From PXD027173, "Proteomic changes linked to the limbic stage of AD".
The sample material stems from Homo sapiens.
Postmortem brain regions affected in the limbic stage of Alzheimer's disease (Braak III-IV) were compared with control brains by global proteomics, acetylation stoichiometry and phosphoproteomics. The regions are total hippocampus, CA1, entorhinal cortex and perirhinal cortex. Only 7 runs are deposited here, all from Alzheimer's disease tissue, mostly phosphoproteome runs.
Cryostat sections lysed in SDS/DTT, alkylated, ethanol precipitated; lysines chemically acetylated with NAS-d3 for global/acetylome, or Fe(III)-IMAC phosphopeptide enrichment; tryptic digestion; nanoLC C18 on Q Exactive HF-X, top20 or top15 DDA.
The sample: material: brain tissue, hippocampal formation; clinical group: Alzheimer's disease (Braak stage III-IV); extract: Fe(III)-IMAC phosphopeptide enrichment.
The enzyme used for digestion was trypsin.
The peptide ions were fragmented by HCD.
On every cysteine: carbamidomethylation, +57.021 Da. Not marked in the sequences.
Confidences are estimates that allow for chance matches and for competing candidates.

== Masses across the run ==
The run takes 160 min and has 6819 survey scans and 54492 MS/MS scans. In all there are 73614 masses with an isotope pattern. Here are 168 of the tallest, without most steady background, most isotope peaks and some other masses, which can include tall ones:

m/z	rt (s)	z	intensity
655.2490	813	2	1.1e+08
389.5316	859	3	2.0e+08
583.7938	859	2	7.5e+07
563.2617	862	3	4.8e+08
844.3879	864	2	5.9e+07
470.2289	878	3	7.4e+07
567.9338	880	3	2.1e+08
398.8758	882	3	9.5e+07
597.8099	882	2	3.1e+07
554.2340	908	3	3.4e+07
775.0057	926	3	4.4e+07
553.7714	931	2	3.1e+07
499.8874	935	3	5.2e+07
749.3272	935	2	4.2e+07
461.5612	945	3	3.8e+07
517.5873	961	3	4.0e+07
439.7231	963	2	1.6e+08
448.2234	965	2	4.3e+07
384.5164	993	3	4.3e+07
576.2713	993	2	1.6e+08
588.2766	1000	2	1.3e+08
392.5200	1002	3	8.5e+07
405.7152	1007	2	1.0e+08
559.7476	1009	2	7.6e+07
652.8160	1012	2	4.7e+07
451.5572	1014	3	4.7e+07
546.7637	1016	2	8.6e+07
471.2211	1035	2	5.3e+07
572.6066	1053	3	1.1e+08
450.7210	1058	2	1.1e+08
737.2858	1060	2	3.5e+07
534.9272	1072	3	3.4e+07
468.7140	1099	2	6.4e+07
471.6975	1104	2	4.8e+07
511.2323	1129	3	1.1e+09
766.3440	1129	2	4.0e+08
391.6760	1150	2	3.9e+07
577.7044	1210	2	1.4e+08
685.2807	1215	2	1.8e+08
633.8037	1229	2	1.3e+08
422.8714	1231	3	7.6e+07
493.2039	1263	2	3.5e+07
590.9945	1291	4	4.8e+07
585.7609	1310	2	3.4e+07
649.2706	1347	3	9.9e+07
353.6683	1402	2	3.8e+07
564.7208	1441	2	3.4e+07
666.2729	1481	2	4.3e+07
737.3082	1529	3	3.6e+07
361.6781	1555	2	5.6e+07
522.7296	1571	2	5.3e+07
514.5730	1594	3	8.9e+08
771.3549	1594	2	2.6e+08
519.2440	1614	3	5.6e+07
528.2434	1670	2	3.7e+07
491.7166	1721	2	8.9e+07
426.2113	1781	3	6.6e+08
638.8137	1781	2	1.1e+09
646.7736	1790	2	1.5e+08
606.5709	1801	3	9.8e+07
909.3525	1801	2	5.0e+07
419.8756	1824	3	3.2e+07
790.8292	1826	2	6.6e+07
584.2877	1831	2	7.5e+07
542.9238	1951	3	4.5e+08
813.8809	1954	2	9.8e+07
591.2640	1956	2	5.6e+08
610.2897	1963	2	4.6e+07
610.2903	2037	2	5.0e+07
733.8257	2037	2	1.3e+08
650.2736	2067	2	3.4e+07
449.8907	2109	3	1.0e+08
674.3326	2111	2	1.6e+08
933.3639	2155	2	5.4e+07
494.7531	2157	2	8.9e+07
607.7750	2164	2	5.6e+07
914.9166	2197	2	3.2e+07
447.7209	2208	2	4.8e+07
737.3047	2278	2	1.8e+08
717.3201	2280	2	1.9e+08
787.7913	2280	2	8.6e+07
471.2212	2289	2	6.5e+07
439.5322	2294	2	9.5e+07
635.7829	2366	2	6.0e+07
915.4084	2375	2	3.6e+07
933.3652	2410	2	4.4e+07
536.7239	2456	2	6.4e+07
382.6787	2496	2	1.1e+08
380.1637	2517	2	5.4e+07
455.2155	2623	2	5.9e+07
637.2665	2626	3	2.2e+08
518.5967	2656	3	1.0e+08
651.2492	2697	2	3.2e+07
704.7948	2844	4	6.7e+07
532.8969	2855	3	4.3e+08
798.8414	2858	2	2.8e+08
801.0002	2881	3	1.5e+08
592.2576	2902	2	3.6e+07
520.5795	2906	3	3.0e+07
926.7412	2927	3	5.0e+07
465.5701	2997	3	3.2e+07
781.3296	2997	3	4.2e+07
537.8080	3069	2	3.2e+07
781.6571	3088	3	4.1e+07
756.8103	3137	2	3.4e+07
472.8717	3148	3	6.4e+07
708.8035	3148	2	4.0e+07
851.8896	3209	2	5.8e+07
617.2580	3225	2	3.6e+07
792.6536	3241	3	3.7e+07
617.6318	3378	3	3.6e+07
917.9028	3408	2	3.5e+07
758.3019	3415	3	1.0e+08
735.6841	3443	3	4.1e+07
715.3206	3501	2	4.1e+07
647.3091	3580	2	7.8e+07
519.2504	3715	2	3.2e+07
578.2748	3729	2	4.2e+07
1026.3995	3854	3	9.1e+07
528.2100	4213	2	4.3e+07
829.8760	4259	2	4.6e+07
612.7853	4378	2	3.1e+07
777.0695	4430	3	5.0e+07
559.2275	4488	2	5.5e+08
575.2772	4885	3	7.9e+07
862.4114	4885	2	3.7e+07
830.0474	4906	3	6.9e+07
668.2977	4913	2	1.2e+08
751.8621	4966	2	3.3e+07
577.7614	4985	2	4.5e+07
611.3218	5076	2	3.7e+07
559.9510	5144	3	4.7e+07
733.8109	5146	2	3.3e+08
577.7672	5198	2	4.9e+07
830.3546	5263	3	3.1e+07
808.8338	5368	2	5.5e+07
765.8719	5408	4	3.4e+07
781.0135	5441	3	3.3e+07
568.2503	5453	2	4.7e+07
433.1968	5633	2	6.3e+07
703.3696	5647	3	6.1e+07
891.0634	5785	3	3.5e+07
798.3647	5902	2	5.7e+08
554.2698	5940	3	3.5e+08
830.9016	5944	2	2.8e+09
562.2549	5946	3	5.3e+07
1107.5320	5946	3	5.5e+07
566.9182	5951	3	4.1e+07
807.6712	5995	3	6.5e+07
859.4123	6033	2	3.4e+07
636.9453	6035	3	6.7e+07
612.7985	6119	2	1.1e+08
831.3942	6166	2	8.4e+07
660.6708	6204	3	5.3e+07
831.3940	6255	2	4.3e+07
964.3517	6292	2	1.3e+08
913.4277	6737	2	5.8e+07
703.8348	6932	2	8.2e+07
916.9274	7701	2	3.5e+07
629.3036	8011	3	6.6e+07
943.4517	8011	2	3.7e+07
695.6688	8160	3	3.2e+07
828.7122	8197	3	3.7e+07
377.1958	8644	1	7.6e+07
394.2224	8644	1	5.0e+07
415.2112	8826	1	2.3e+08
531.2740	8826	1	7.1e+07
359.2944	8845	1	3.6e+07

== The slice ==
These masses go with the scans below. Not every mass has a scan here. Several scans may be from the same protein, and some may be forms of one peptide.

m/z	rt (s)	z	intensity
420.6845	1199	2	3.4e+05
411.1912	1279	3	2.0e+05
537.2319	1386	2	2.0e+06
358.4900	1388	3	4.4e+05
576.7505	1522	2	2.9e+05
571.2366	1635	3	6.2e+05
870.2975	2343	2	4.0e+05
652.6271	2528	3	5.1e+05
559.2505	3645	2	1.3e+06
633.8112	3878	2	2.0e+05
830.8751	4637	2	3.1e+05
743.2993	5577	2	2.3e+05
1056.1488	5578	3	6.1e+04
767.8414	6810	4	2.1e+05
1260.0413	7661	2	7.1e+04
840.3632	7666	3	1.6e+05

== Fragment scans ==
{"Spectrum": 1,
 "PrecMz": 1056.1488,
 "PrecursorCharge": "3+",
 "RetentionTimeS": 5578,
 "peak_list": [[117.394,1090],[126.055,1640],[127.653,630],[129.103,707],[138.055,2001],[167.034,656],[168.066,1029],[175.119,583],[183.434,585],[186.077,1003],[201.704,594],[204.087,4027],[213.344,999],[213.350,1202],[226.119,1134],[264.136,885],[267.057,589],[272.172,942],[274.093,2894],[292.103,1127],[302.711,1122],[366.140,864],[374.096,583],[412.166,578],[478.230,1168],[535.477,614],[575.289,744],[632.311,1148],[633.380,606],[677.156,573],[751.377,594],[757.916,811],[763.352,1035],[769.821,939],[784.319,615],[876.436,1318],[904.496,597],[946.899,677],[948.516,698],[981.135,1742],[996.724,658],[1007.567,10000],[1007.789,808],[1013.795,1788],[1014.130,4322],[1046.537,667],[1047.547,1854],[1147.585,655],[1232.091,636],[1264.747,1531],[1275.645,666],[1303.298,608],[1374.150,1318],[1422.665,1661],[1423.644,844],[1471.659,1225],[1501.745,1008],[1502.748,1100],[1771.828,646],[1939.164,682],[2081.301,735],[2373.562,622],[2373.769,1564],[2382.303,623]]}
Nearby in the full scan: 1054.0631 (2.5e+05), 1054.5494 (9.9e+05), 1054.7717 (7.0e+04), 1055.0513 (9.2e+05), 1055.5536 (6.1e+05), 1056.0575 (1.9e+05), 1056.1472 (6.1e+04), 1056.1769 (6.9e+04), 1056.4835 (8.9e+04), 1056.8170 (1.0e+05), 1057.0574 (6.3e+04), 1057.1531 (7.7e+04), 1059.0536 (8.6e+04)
Ions assigned: [(175.12, "y1 +R"), (575.29, "y7"), (632.31, "y8 +G"), (763.35, "y9 +M"), (876.44, "y10 +L"), (1046.54, "y12 +GL"), (1147.59, "y13 +T"), (1275.65, "y14 +Q"), (1501.75, "y16 +PE"), (751.38, "y16²⁺"), (226.12, "b3 +GAP"), (1232.09, "y26-H3PO4²⁺"), (1502.75, "y16+i")]
Suggested sequence: GAPPPGEPGLS(ph)HSGSEQPEQTGLLMGGASGGAR
Match confidence: 0.35
Could also be: GAPPPGEPGLSHS(ph)GSEQPEQTGLLMGGASGGAR (0.30); GAPPPGEPGLSHSGS(ph)EQPEQTGLLMGGASGGAR (0.25)
Same sequence; the site is what is uncertain.

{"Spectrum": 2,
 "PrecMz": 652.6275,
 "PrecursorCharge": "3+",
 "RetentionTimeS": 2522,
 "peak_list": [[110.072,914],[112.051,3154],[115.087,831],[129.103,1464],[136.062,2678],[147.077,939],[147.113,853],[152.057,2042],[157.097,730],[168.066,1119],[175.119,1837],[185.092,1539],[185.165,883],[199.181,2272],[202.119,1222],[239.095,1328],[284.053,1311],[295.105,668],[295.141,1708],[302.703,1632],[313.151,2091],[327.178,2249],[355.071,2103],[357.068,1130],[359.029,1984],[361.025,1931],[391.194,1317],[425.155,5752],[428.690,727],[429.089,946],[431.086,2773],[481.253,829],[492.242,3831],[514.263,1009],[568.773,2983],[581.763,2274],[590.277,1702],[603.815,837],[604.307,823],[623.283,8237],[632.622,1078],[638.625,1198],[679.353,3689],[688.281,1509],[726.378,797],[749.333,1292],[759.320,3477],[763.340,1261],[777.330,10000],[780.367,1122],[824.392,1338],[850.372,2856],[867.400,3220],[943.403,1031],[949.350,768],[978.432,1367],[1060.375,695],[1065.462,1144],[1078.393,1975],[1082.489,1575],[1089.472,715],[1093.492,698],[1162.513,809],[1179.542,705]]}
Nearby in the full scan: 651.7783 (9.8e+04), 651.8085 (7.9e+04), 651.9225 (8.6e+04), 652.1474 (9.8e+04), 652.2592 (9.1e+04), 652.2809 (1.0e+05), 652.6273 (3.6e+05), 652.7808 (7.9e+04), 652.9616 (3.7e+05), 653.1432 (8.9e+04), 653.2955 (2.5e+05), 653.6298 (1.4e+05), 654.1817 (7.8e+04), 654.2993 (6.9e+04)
Ions assigned: [(175.12, "y1 +R"), (391.19, "y3 +SE"), (492.24, "y4 +T"), (623.28, "y5 +M"), (1082.49, "y9"), (1179.54, "y10 +P"), (590.28, "y10²⁺"), (425.16, "b3 +S(ph)RT"), (777.33, "b7"), (978.43, "y8-NH3"), (1065.46, "y9-NH3"), (1162.51, "y10-NH3"), (581.76, "y10-NH3²⁺"), (327.18, "b3-H3PO4"), (688.28, "b6-H2O"), (679.35, "b7-H3PO4"), (759.32, "b7-H2O"), (428.69, "b8-H2O²⁺"), (943.40, "b9-H2O"), (749.33, "a7"), (157.10, "PS-CO internal"), (185.09, "PS internal")]
Suggested sequence: S(ph)RTPPSAPSQ(deam)SRMTSER
Match confidence: 0.85
Could also be: none found

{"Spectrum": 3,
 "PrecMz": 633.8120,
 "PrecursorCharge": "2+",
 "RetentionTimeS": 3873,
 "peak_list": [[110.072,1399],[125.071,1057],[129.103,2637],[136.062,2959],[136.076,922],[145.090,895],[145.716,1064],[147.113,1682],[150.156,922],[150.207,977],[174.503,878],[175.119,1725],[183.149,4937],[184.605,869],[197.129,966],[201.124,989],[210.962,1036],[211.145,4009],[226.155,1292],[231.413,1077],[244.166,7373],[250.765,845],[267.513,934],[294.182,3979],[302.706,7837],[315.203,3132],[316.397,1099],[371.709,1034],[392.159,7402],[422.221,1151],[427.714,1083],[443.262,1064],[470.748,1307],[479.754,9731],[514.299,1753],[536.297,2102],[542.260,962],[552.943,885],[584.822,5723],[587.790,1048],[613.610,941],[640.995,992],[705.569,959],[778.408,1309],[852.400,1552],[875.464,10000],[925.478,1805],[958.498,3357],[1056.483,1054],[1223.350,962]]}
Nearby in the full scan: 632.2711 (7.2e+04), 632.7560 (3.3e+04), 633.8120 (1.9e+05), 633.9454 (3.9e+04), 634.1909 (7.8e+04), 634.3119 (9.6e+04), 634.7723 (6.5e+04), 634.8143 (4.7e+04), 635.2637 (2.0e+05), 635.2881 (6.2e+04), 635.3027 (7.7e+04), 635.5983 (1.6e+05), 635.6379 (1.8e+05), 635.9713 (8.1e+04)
Ions assigned: [(147.11, "y1 +K"), (244.17, "y2 +P"), (315.20, "y3 +A"), (443.26, "y4 +Q"), (514.30, "y5 +A"), (778.41, "y7 +TY"), (875.46, "y8 +P"), (1056.48, "y9 +T(ph)"), (211.15, "b2 +PL"), (392.16, "b3 +T(ph)"), (129.10, "y1-H2O"), (226.16, "y2-H2O"), (958.50, "y9-H3PO4"), (479.75, "y9-H3PO4²⁺"), (536.30, "y10-H3PO4²⁺"), (294.18, "b3-H3PO4"), (925.48, "b9-H3PO4"), (183.15, "a2"), (584.82, "precursor-H3PO4²⁺"), (136.08, "immonium Y")]
Suggested sequence: PLT(ph)PTYAQAPK
Match confidence: 0.99
Could also be: none found

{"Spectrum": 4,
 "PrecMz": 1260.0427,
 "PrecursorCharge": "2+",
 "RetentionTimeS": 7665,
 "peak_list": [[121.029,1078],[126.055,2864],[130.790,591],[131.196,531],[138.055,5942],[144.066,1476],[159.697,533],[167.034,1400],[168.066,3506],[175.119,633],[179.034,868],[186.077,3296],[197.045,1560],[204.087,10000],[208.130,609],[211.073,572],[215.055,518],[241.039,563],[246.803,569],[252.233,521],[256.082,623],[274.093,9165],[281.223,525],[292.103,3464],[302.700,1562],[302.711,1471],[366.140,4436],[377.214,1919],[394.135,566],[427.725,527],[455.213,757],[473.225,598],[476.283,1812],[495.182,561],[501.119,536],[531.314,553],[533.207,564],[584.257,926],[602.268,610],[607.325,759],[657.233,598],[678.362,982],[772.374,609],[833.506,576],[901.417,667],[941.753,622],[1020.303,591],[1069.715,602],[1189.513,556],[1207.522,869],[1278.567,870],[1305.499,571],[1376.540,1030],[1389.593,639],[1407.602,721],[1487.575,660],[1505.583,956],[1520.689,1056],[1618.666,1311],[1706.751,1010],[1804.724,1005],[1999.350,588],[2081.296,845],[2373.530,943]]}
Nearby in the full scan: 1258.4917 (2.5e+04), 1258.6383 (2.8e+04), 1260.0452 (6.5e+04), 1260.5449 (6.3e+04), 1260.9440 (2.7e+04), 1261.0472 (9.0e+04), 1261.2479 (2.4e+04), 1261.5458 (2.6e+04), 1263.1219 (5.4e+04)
Ions assigned: [(175.12, "y1 +R"), (377.21, "y3 +TT"), (476.28, "y4 +V"), (607.33, "y5 +M"), (678.36, "y6 +A"), (1305.50, "y11"), (1376.54, "y12 +A"), (1505.58, "y13 +E"), (1618.67, "y14 +L"), (1804.72, "y16 +GE"), (473.23, "b4"), (602.27, "b5 +E"), (772.37, "b7 +LG"), (901.42, "b8 +E"), (1207.52, "y11-H3PO4"), (1278.57, "y12-H3PO4"), (1407.60, "y13-H3PO4"), (1487.58, "y13-H2O"), (1520.69, "y14-H3PO4"), (1706.75, "y16-H3PO4"), (455.21, "b4-H2O"), (584.26, "b5-H2O")]
Suggested sequence: ELTEELGELEASS(ph)DEEAMVTTR
Match confidence: 0.55
Could also be: ELTEELGELEAS(ph)SDEEAMVTTR (0.40)
Same sequence; the site is what is uncertain.

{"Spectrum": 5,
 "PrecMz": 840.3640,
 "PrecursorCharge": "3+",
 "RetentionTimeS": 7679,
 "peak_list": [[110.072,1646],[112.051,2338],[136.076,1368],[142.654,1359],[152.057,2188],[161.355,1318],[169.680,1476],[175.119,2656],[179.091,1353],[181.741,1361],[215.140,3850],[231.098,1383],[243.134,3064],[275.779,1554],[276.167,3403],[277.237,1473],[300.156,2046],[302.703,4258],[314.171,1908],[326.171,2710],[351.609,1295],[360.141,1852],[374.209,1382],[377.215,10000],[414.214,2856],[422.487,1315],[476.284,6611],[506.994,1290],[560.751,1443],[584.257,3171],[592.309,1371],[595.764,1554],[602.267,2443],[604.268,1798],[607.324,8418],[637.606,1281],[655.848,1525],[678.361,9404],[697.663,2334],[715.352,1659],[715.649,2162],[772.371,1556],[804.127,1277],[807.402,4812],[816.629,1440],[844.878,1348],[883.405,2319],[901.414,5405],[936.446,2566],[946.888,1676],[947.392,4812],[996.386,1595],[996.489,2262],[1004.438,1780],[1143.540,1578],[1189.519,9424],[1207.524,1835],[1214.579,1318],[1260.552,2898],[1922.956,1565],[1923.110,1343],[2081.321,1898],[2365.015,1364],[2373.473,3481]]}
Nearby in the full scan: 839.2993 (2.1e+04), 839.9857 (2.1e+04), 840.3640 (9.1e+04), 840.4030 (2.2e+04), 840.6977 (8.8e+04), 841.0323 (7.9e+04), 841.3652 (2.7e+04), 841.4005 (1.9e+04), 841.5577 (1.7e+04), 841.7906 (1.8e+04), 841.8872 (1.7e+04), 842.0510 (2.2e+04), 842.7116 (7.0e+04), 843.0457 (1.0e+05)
Ions assigned: [(175.12, "y1 +R"), (276.17, "y2 +T"), (377.22, "y3 +T"), (476.28, "y4 +V"), (607.32, "y5 +M"), (678.36, "y6 +A"), (807.40, "y7 +E"), (936.45, "y8 +E"), (243.13, "b2 +EL"), (602.27, "b5 +TEE"), (715.35, "b6 +L"), (772.37, "b7 +G"), (901.41, "b8 +E"), (1143.54, "b10 +LE"), (1214.58, "b11 +A"), (560.75, "y10-H3PO4²⁺"), (1207.52, "y11-H3PO4"), (604.27, "y11-H3PO4²⁺"), (326.17, "b3-H2O"), (584.26, "b5-H2O"), (883.41, "b8-H2O"), (996.49, "b9-H2O"), (215.14, "a2"), (231.10, "TE internal"), (300.16, "ELG internal"), (314.17, "LEA internal"), (360.14, "TEE internal")]
Suggested sequence: ELTEELGELEASS(ph)DEEAMVTTR
Match confidence: 0.95
Could also be: none found

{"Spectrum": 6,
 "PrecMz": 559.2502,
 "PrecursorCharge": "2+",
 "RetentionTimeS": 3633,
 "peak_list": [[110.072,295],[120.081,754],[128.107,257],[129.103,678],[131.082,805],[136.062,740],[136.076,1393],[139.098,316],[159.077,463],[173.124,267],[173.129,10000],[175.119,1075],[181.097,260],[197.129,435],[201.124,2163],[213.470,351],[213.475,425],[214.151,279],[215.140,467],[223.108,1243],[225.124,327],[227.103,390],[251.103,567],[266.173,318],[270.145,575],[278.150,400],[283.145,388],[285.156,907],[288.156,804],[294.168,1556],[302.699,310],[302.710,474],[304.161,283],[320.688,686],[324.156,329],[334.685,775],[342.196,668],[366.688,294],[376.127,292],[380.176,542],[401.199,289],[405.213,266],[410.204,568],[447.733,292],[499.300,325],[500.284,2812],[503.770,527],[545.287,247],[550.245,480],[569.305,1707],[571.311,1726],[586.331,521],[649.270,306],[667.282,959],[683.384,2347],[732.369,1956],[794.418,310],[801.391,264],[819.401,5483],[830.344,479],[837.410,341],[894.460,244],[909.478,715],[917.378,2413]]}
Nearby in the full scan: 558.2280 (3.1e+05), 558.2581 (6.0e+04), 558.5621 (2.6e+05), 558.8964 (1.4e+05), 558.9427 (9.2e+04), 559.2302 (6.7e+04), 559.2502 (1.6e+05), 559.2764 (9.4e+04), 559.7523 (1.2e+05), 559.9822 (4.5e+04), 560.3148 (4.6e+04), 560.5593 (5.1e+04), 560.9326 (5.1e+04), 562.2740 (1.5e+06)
Ions assigned: [(175.12, "y1 +R"), (304.16, "y2 +E"), (500.28, "y4 +PV"), (667.28, "y5 +S(ph)"), (830.34, "y6 +Y"), (917.38, "y7 +S"), (201.12, "b2 +SL"), (288.16, "b3 +S"), (569.31, "y5-H3PO4"), (649.27, "y5-H2O"), (285.16, "y5-H3PO4²⁺"), (732.37, "y6-H3PO4"), (366.69, "y6-H3PO4²⁺"), (819.40, "y7-H3PO4"), (410.20, "y7-H3PO4²⁺"), (270.15, "b3-H2O"), (173.13, "a2"), (550.25, "precursor-H2O²⁺"), (197.13, "PV internal"), (223.11, "SY-CO internal"), (251.10, "SY internal"), (136.08, "immonium Y")]
Suggested sequence: SLSYS(ph)PVER
Match confidence: 0.99
Could also be: none found

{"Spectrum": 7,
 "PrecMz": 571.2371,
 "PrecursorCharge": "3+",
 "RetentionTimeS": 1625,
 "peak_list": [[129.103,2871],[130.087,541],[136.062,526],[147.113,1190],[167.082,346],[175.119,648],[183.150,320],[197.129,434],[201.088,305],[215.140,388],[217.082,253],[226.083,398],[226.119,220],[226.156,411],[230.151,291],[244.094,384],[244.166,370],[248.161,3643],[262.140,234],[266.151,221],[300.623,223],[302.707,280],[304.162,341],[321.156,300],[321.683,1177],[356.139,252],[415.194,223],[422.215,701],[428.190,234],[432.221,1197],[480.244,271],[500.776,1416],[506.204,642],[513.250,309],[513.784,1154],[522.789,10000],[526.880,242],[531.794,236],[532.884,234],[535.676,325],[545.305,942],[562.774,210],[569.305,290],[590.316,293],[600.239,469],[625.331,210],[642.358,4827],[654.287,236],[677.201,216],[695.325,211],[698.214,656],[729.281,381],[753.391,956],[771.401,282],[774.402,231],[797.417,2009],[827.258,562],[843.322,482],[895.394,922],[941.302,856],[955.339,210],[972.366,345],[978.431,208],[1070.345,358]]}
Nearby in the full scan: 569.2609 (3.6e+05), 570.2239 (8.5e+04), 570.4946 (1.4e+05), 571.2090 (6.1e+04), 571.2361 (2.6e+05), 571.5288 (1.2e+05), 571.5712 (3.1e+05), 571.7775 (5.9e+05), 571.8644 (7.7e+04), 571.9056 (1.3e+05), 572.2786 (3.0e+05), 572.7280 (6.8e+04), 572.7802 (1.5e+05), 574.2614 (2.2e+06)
Ions assigned: [(175.12, "y1 +R"), (304.16, "y2 +E"), (432.22, "y3 +Q"), (545.31, "y4 +I"), (642.36, "y5 +P"), (321.68, "y5²⁺"), (771.40, "y6 +E"), (698.21, "b6"), (827.26, "b7 +E"), (941.30, "b8 +N"), (1070.35, "b9 +E"), (535.68, "b9²⁺"), (415.19, "y3-NH3"), (625.33, "y5-NH3"), (753.39, "y6-H2O"), (428.19, "b4-H3PO4"), (600.24, "b6-H3PO4"), (300.62, "b6-H3PO4²⁺"), (729.28, "b7-H3PO4"), (843.32, "b8-H3PO4"), (972.37, "b9-H3PO4")]
Suggested sequence: S(ph)RDSGDENEPIQER
Match confidence: 0.50
Could also be: SRDS(ph)GDENEPIQER (0.45)
Same sequence; the site is what is uncertain.

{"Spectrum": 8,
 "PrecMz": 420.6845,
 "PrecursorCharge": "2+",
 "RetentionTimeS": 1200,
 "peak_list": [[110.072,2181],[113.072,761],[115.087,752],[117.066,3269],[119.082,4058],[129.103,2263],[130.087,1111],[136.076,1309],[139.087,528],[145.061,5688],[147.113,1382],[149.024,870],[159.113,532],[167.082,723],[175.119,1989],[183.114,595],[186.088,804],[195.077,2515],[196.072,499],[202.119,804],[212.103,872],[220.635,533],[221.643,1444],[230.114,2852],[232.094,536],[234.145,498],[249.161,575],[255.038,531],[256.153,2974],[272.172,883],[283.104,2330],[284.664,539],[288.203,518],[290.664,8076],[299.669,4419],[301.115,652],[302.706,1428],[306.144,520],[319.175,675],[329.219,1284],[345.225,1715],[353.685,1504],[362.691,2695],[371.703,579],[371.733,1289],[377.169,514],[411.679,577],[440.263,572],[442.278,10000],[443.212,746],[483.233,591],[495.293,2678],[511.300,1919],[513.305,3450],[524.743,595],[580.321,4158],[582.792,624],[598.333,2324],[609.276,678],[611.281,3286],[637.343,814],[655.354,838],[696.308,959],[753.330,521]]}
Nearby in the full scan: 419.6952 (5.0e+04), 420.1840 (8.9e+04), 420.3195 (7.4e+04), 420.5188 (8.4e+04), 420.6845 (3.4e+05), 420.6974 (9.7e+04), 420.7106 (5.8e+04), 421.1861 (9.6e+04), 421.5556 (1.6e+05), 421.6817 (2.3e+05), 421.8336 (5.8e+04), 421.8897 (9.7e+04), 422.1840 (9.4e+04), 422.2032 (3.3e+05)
Ions assigned: [(175.12, "y1 +R"), (288.20, "y2 +L"), (345.23, "y3 +G"), (442.28, "y4 +P"), (221.64, "y4²⁺"), (609.28, "y5 +S(ph)"), (696.31, "y6 +S"), (753.33, "y7 +G"), (377.17, "y7²⁺"), (145.06, "b2 +SG"), (232.09, "b3 +S"), (511.30, "y5-H3PO4"), (256.15, "y5-H3PO4²⁺"), (598.33, "y6-H3PO4"), (299.67, "y6-H3PO4²⁺"), (655.35, "y7-H3PO4"), (301.12, "b4-H3PO4"), (117.07, "a2"), (411.68, "precursor-H2O²⁺")]
Suggested sequence: SGSS(ph)PGLR
Match confidence: 0.99
Could also be: none found

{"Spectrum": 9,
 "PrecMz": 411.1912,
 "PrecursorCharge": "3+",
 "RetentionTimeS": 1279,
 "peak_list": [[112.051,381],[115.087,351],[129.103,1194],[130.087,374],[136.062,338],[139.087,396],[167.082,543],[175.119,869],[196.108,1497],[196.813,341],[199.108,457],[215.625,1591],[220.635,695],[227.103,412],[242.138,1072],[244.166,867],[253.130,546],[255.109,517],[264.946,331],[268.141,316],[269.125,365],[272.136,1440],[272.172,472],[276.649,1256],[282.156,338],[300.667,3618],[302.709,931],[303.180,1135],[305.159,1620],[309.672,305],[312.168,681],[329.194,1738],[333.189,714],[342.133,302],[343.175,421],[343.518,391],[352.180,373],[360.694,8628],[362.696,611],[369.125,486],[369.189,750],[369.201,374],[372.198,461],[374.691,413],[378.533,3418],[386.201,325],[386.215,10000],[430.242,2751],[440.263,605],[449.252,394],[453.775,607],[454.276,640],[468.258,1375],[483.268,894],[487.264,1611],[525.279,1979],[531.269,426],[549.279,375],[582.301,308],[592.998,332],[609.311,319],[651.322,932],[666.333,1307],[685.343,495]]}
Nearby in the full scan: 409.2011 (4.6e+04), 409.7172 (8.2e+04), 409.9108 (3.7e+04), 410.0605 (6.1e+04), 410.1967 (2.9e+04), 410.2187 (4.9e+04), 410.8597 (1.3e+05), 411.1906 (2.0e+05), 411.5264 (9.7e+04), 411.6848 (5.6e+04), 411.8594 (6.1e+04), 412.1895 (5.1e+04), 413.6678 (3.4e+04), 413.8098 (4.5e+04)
Ions assigned: [(175.12, "y1 +R"), (272.17, "y2 +P"), (329.19, "y3 +G"), (386.22, "y4 +G"), (483.27, "y5 +P"), (242.14, "y5²⁺"), (272.14, "b2 +DR"), (369.19, "b3 +P"), (468.26, "b4 +V"), (525.28, "b5 +G"), (582.30, "b6 +G"), (312.17, "y3-NH3"), (276.65, "y6-H3PO4²⁺"), (609.31, "y7-H3PO4"), (305.16, "y7-H3PO4²⁺"), (666.33, "y8-H3PO4"), (255.11, "b2-NH3"), (651.32, "b7-H3PO4"), (374.69, "b8-H3PO4²⁺"), (440.26, "a4"), (378.53, "precursor-H3PO4³⁺")]
Suggested sequence: DRPVGGS(ph)PGGPR
Match confidence: 0.99
Could also be: none found

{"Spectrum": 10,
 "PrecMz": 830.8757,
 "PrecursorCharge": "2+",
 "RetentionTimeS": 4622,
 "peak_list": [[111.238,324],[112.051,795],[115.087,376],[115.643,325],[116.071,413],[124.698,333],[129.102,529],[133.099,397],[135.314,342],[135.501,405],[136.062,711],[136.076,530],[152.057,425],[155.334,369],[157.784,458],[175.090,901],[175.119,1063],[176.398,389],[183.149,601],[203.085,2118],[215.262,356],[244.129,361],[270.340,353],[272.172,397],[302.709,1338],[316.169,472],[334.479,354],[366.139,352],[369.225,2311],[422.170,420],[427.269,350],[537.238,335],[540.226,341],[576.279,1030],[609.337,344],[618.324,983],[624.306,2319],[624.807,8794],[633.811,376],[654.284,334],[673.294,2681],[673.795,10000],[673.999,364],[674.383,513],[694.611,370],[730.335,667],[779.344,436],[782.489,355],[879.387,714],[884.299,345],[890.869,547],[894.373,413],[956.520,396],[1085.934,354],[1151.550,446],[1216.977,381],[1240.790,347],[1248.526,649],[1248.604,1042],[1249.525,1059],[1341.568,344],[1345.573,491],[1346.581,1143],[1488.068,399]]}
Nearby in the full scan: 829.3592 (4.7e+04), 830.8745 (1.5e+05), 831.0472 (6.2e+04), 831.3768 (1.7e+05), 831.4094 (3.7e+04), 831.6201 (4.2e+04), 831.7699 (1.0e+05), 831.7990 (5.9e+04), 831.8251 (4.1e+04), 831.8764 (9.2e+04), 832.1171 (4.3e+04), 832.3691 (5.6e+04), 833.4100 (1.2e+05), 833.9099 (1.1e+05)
Ions assigned: [(175.12, "y1 +R"), (272.17, "y2 +P"), (369.23, "y3 +P"), (779.34, "y7"), (894.37, "y8 +D"), (1248.53, "y11 +PQE"), (1345.57, "y12 +P"), (673.29, "y12²⁺"), (203.09, "b2 +MA"), (316.17, "b3 +L"), (624.31, "y12-H3PO4²⁺"), (175.09, "a2"), (244.13, "ATA internal")]
Suggested sequence: MALPPQEDATAS(ph)PPR
Match confidence: 0.90
Could also be: MALPPQEDAT(ph)ASPPR (0.10)
Same sequence; the site is what is uncertain.

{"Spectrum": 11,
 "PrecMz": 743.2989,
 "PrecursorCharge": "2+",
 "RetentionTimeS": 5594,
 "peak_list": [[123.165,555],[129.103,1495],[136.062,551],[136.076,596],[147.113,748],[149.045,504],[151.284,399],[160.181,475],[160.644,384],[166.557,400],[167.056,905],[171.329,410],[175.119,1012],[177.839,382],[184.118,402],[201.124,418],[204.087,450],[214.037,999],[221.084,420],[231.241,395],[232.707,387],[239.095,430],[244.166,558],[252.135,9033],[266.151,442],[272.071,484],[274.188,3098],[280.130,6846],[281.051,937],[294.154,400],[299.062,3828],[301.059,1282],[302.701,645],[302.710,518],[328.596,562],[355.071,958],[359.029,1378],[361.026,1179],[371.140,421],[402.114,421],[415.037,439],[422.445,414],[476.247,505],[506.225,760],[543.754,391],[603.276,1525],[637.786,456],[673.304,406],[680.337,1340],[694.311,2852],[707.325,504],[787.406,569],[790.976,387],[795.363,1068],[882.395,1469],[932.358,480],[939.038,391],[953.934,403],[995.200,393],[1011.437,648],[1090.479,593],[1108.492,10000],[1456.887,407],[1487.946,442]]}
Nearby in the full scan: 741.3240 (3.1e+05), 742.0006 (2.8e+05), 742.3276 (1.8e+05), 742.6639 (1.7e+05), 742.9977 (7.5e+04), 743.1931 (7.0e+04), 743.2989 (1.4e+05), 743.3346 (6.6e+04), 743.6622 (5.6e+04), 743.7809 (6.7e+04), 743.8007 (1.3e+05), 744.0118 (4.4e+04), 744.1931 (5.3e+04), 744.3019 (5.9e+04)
Ions assigned: [(175.12, "y1 +R"), (274.19, "y2 +V"), (476.25, "y4 +SD"), (680.34, "y6 +GF"), (795.36, "y7 +D"), (882.40, "y8 +S"), (1011.44, "y9 +E"), (506.23, "y9²⁺"), (1108.49, "y10 +P"), (603.28, "y11²⁺ +P"), (281.05, "b2 +(ac)-AS(ph)"), (1090.48, "y10-H2O"), (637.79, "y12-H3PO4²⁺"), (280.13, "b3-H3PO4"), (694.31, "precursor-H3PO4²⁺")]
Suggested sequence: (ac)-AS(ph)PPESDGFSDVR
Match confidence: 0.99
Could also be: none found

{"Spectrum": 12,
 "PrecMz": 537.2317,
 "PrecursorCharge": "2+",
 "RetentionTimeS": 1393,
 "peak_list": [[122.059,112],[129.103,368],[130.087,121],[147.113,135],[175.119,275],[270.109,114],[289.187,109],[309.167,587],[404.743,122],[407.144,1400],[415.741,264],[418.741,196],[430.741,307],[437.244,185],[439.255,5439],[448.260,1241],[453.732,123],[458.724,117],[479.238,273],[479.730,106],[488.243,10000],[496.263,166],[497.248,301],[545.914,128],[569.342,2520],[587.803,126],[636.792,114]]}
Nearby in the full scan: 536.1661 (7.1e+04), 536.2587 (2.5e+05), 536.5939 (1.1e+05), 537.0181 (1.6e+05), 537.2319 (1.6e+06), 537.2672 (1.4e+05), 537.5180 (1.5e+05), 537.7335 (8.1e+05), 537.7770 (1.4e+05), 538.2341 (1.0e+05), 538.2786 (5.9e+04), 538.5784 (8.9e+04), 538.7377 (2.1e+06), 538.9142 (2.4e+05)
Ions assigned: [(175.12, "y1 +R"), (569.34, "y5"), (453.73, "y7²⁺ +RT(ph)"), (404.74, "y7-H3PO4²⁺"), (407.14, "b3-H3PO4"), (488.24, "precursor-H3PO4²⁺")]
Suggested sequence: S(ph)RT(ph)PPVTR
Match confidence: 0.90
Could also be: none found

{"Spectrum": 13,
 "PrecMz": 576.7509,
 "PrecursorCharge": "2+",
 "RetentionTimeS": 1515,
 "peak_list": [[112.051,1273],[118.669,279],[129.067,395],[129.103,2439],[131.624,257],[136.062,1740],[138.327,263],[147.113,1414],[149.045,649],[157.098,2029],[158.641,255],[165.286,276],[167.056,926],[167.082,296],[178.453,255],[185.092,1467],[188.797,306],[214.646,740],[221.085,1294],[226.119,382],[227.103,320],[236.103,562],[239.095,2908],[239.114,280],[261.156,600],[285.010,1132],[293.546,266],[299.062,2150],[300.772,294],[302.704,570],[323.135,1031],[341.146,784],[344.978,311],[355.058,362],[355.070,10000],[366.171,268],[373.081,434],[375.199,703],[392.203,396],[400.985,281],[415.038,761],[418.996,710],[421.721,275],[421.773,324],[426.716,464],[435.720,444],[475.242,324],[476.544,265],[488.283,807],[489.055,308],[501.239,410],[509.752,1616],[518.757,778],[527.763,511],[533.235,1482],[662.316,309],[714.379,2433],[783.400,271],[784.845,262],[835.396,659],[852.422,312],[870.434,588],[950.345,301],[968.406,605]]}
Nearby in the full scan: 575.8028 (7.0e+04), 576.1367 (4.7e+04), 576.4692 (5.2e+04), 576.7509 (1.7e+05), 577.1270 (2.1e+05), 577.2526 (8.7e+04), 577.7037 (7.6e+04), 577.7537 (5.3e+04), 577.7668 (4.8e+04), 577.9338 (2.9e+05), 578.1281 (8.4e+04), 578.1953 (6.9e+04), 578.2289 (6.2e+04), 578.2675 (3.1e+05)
Ions assigned: [(147.11, "y1 +K"), (261.16, "y2 +N"), (375.20, "y3 +N"), (488.28, "y4 +L"), (714.38, "y6 +PE"), (968.41, "y8 +SS(ph)"), (533.24, "y9²⁺ +P"), (185.09, "b2 +SP"), (129.10, "y1-H2O"), (783.40, "y7-H3PO4"), (392.20, "y7-H3PO4²⁺"), (870.43, "y8-H3PO4"), (435.72, "y8-H3PO4²⁺"), (167.08, "b2-H2O"), (341.15, "b4-H3PO4"), (157.10, "a2"), (527.76, "precursor-H3PO4²⁺")]
Suggested sequence: SPSS(ph)PELNNK
Match confidence: 0.98
Could also be: none found

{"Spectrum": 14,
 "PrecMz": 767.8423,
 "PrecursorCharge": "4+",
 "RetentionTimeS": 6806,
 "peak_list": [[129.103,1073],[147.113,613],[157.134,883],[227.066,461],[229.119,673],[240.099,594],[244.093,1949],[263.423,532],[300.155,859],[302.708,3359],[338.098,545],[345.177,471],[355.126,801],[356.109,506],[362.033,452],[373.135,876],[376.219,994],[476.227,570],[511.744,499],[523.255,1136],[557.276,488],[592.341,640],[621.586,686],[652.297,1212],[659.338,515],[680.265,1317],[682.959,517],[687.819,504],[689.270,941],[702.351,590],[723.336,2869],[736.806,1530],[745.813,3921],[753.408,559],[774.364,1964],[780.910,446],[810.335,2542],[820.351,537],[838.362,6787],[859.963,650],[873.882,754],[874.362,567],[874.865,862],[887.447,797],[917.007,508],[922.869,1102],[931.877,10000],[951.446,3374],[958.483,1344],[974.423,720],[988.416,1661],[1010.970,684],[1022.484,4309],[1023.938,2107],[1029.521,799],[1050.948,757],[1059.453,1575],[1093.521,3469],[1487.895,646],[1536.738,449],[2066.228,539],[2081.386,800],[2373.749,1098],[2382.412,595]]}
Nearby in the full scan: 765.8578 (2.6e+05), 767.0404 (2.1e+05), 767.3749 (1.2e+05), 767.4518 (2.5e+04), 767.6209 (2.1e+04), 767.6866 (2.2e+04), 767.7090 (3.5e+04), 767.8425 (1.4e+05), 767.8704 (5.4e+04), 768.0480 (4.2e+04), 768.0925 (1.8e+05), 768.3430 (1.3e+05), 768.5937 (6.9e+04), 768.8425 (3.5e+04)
Ions assigned: [(147.11, "y1 +K"), (376.22, "y3 +TQ"), (523.26, "y4 +M(ox)"), (652.30, "y5 +E"), (723.34, "y6 +A"), (838.36, "y7 +D"), (951.45, "y8 +L"), (476.23, "y8²⁺"), (1022.48, "y9 +A"), (511.74, "y9²⁺"), (1093.52, "y10 +A"), (345.18, "b3 +KSE"), (689.27, "b13²⁺"), (745.81, "b14²⁺ +I"), (810.34, "b15²⁺ +E"), (874.36, "b16²⁺ +Q"), (931.88, "b17²⁺ +D"), (621.59, "b17³⁺"), (988.42, "b18²⁺ +L"), (1023.94, "b19²⁺ +A"), (682.96, "b19³⁺"), (1059.45, "b20²⁺ +A"), (129.10, "y1-H2O"), (659.34, "y6-CH4SO"), (774.36, "y7-CH4SO"), (820.35, "y7-H2O"), (887.45, "y8-CH4SO"), (958.48, "y9-CH4SO"), (1029.52, "y10-CH4SO"), (680.27, "b13-H2O²⁺"), (736.81, "b14-H2O²⁺"), (922.87, "b17-H2O²⁺"), (1050.95, "b20-NH3²⁺"), (229.12, "DL internal"), (244.09, "QD internal"), (300.16, "DLA internal"), (355.13, "EQD-H2O internal"), (373.14, "EQD internal"), (874.87, "b16²⁺+i")]
Suggested sequence: KSEPSS(ph)PDHGSSTIEQDLAALDAEM(ox)TQK
Match confidence: 0.65
Could also be: KSEPS(ph)SPDHGSSTIEQDLAALDAEM(ox)TQK (0.30)
Same sequence; the site is what is uncertain.

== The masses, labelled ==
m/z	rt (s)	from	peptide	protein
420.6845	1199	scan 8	SGSS(ph)PGLR	SRRM2
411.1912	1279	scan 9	DRPVGGS(ph)PGGPR	ZNRF2
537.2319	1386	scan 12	S(ph)RT(ph)PPVTR	SRRM2
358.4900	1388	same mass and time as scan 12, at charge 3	S(ph)RT(ph)PPVTR	SRRM2
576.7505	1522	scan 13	SPSS(ph)PELNNK	SRRM2
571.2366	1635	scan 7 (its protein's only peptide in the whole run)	S(ph)RDSGDENEPIQER (site uncertain)	PALLD (rests on one peptide)
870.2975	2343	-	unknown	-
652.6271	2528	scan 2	S(ph)RTPPSAPSQ(deam)SRMTSER	SRRM2
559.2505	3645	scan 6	SLSYS(ph)PVER	SRRM2
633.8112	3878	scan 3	PLT(ph)PTYAQAPK	ABLIM1
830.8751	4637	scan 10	MALPPQEDATAS(ph)PPR (site uncertain)	SRRM2
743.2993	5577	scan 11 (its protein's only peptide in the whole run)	(ac)-AS(ph)PPESDGFSDVR	IRS1 (rests on one peptide)
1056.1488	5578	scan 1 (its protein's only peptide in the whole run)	GAPPPGEPGLS(ph)HSGSEQPEQTGLLMGGASGGAR (site uncertain)	BCAM (rests on one peptide)
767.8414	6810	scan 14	KSEPSS(ph)PDHGSSTIEQDLAALDAEM(ox)TQK (site uncertain)	PLCB1
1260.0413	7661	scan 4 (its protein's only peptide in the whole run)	ELTEELGELEASS(ph)DEEAMVTTR (site uncertain)	ANK2 (rests on one peptide)
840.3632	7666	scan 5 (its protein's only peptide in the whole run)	ELTEELGELEASS(ph)DEEAMVTTR	ANK2 (rests on one peptide)

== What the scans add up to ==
- Scans 2, 6, 8, 10, 12 and 13: 6 peptides of Serine/arginine repetitive matrix protein 2 (SRRM2, Q9UQ35). These scans cover residues 1168-1182, 1441-1448, 1499-1508, 1925-1932, 2407-2423 and 2690-2698 of its 2752 residues.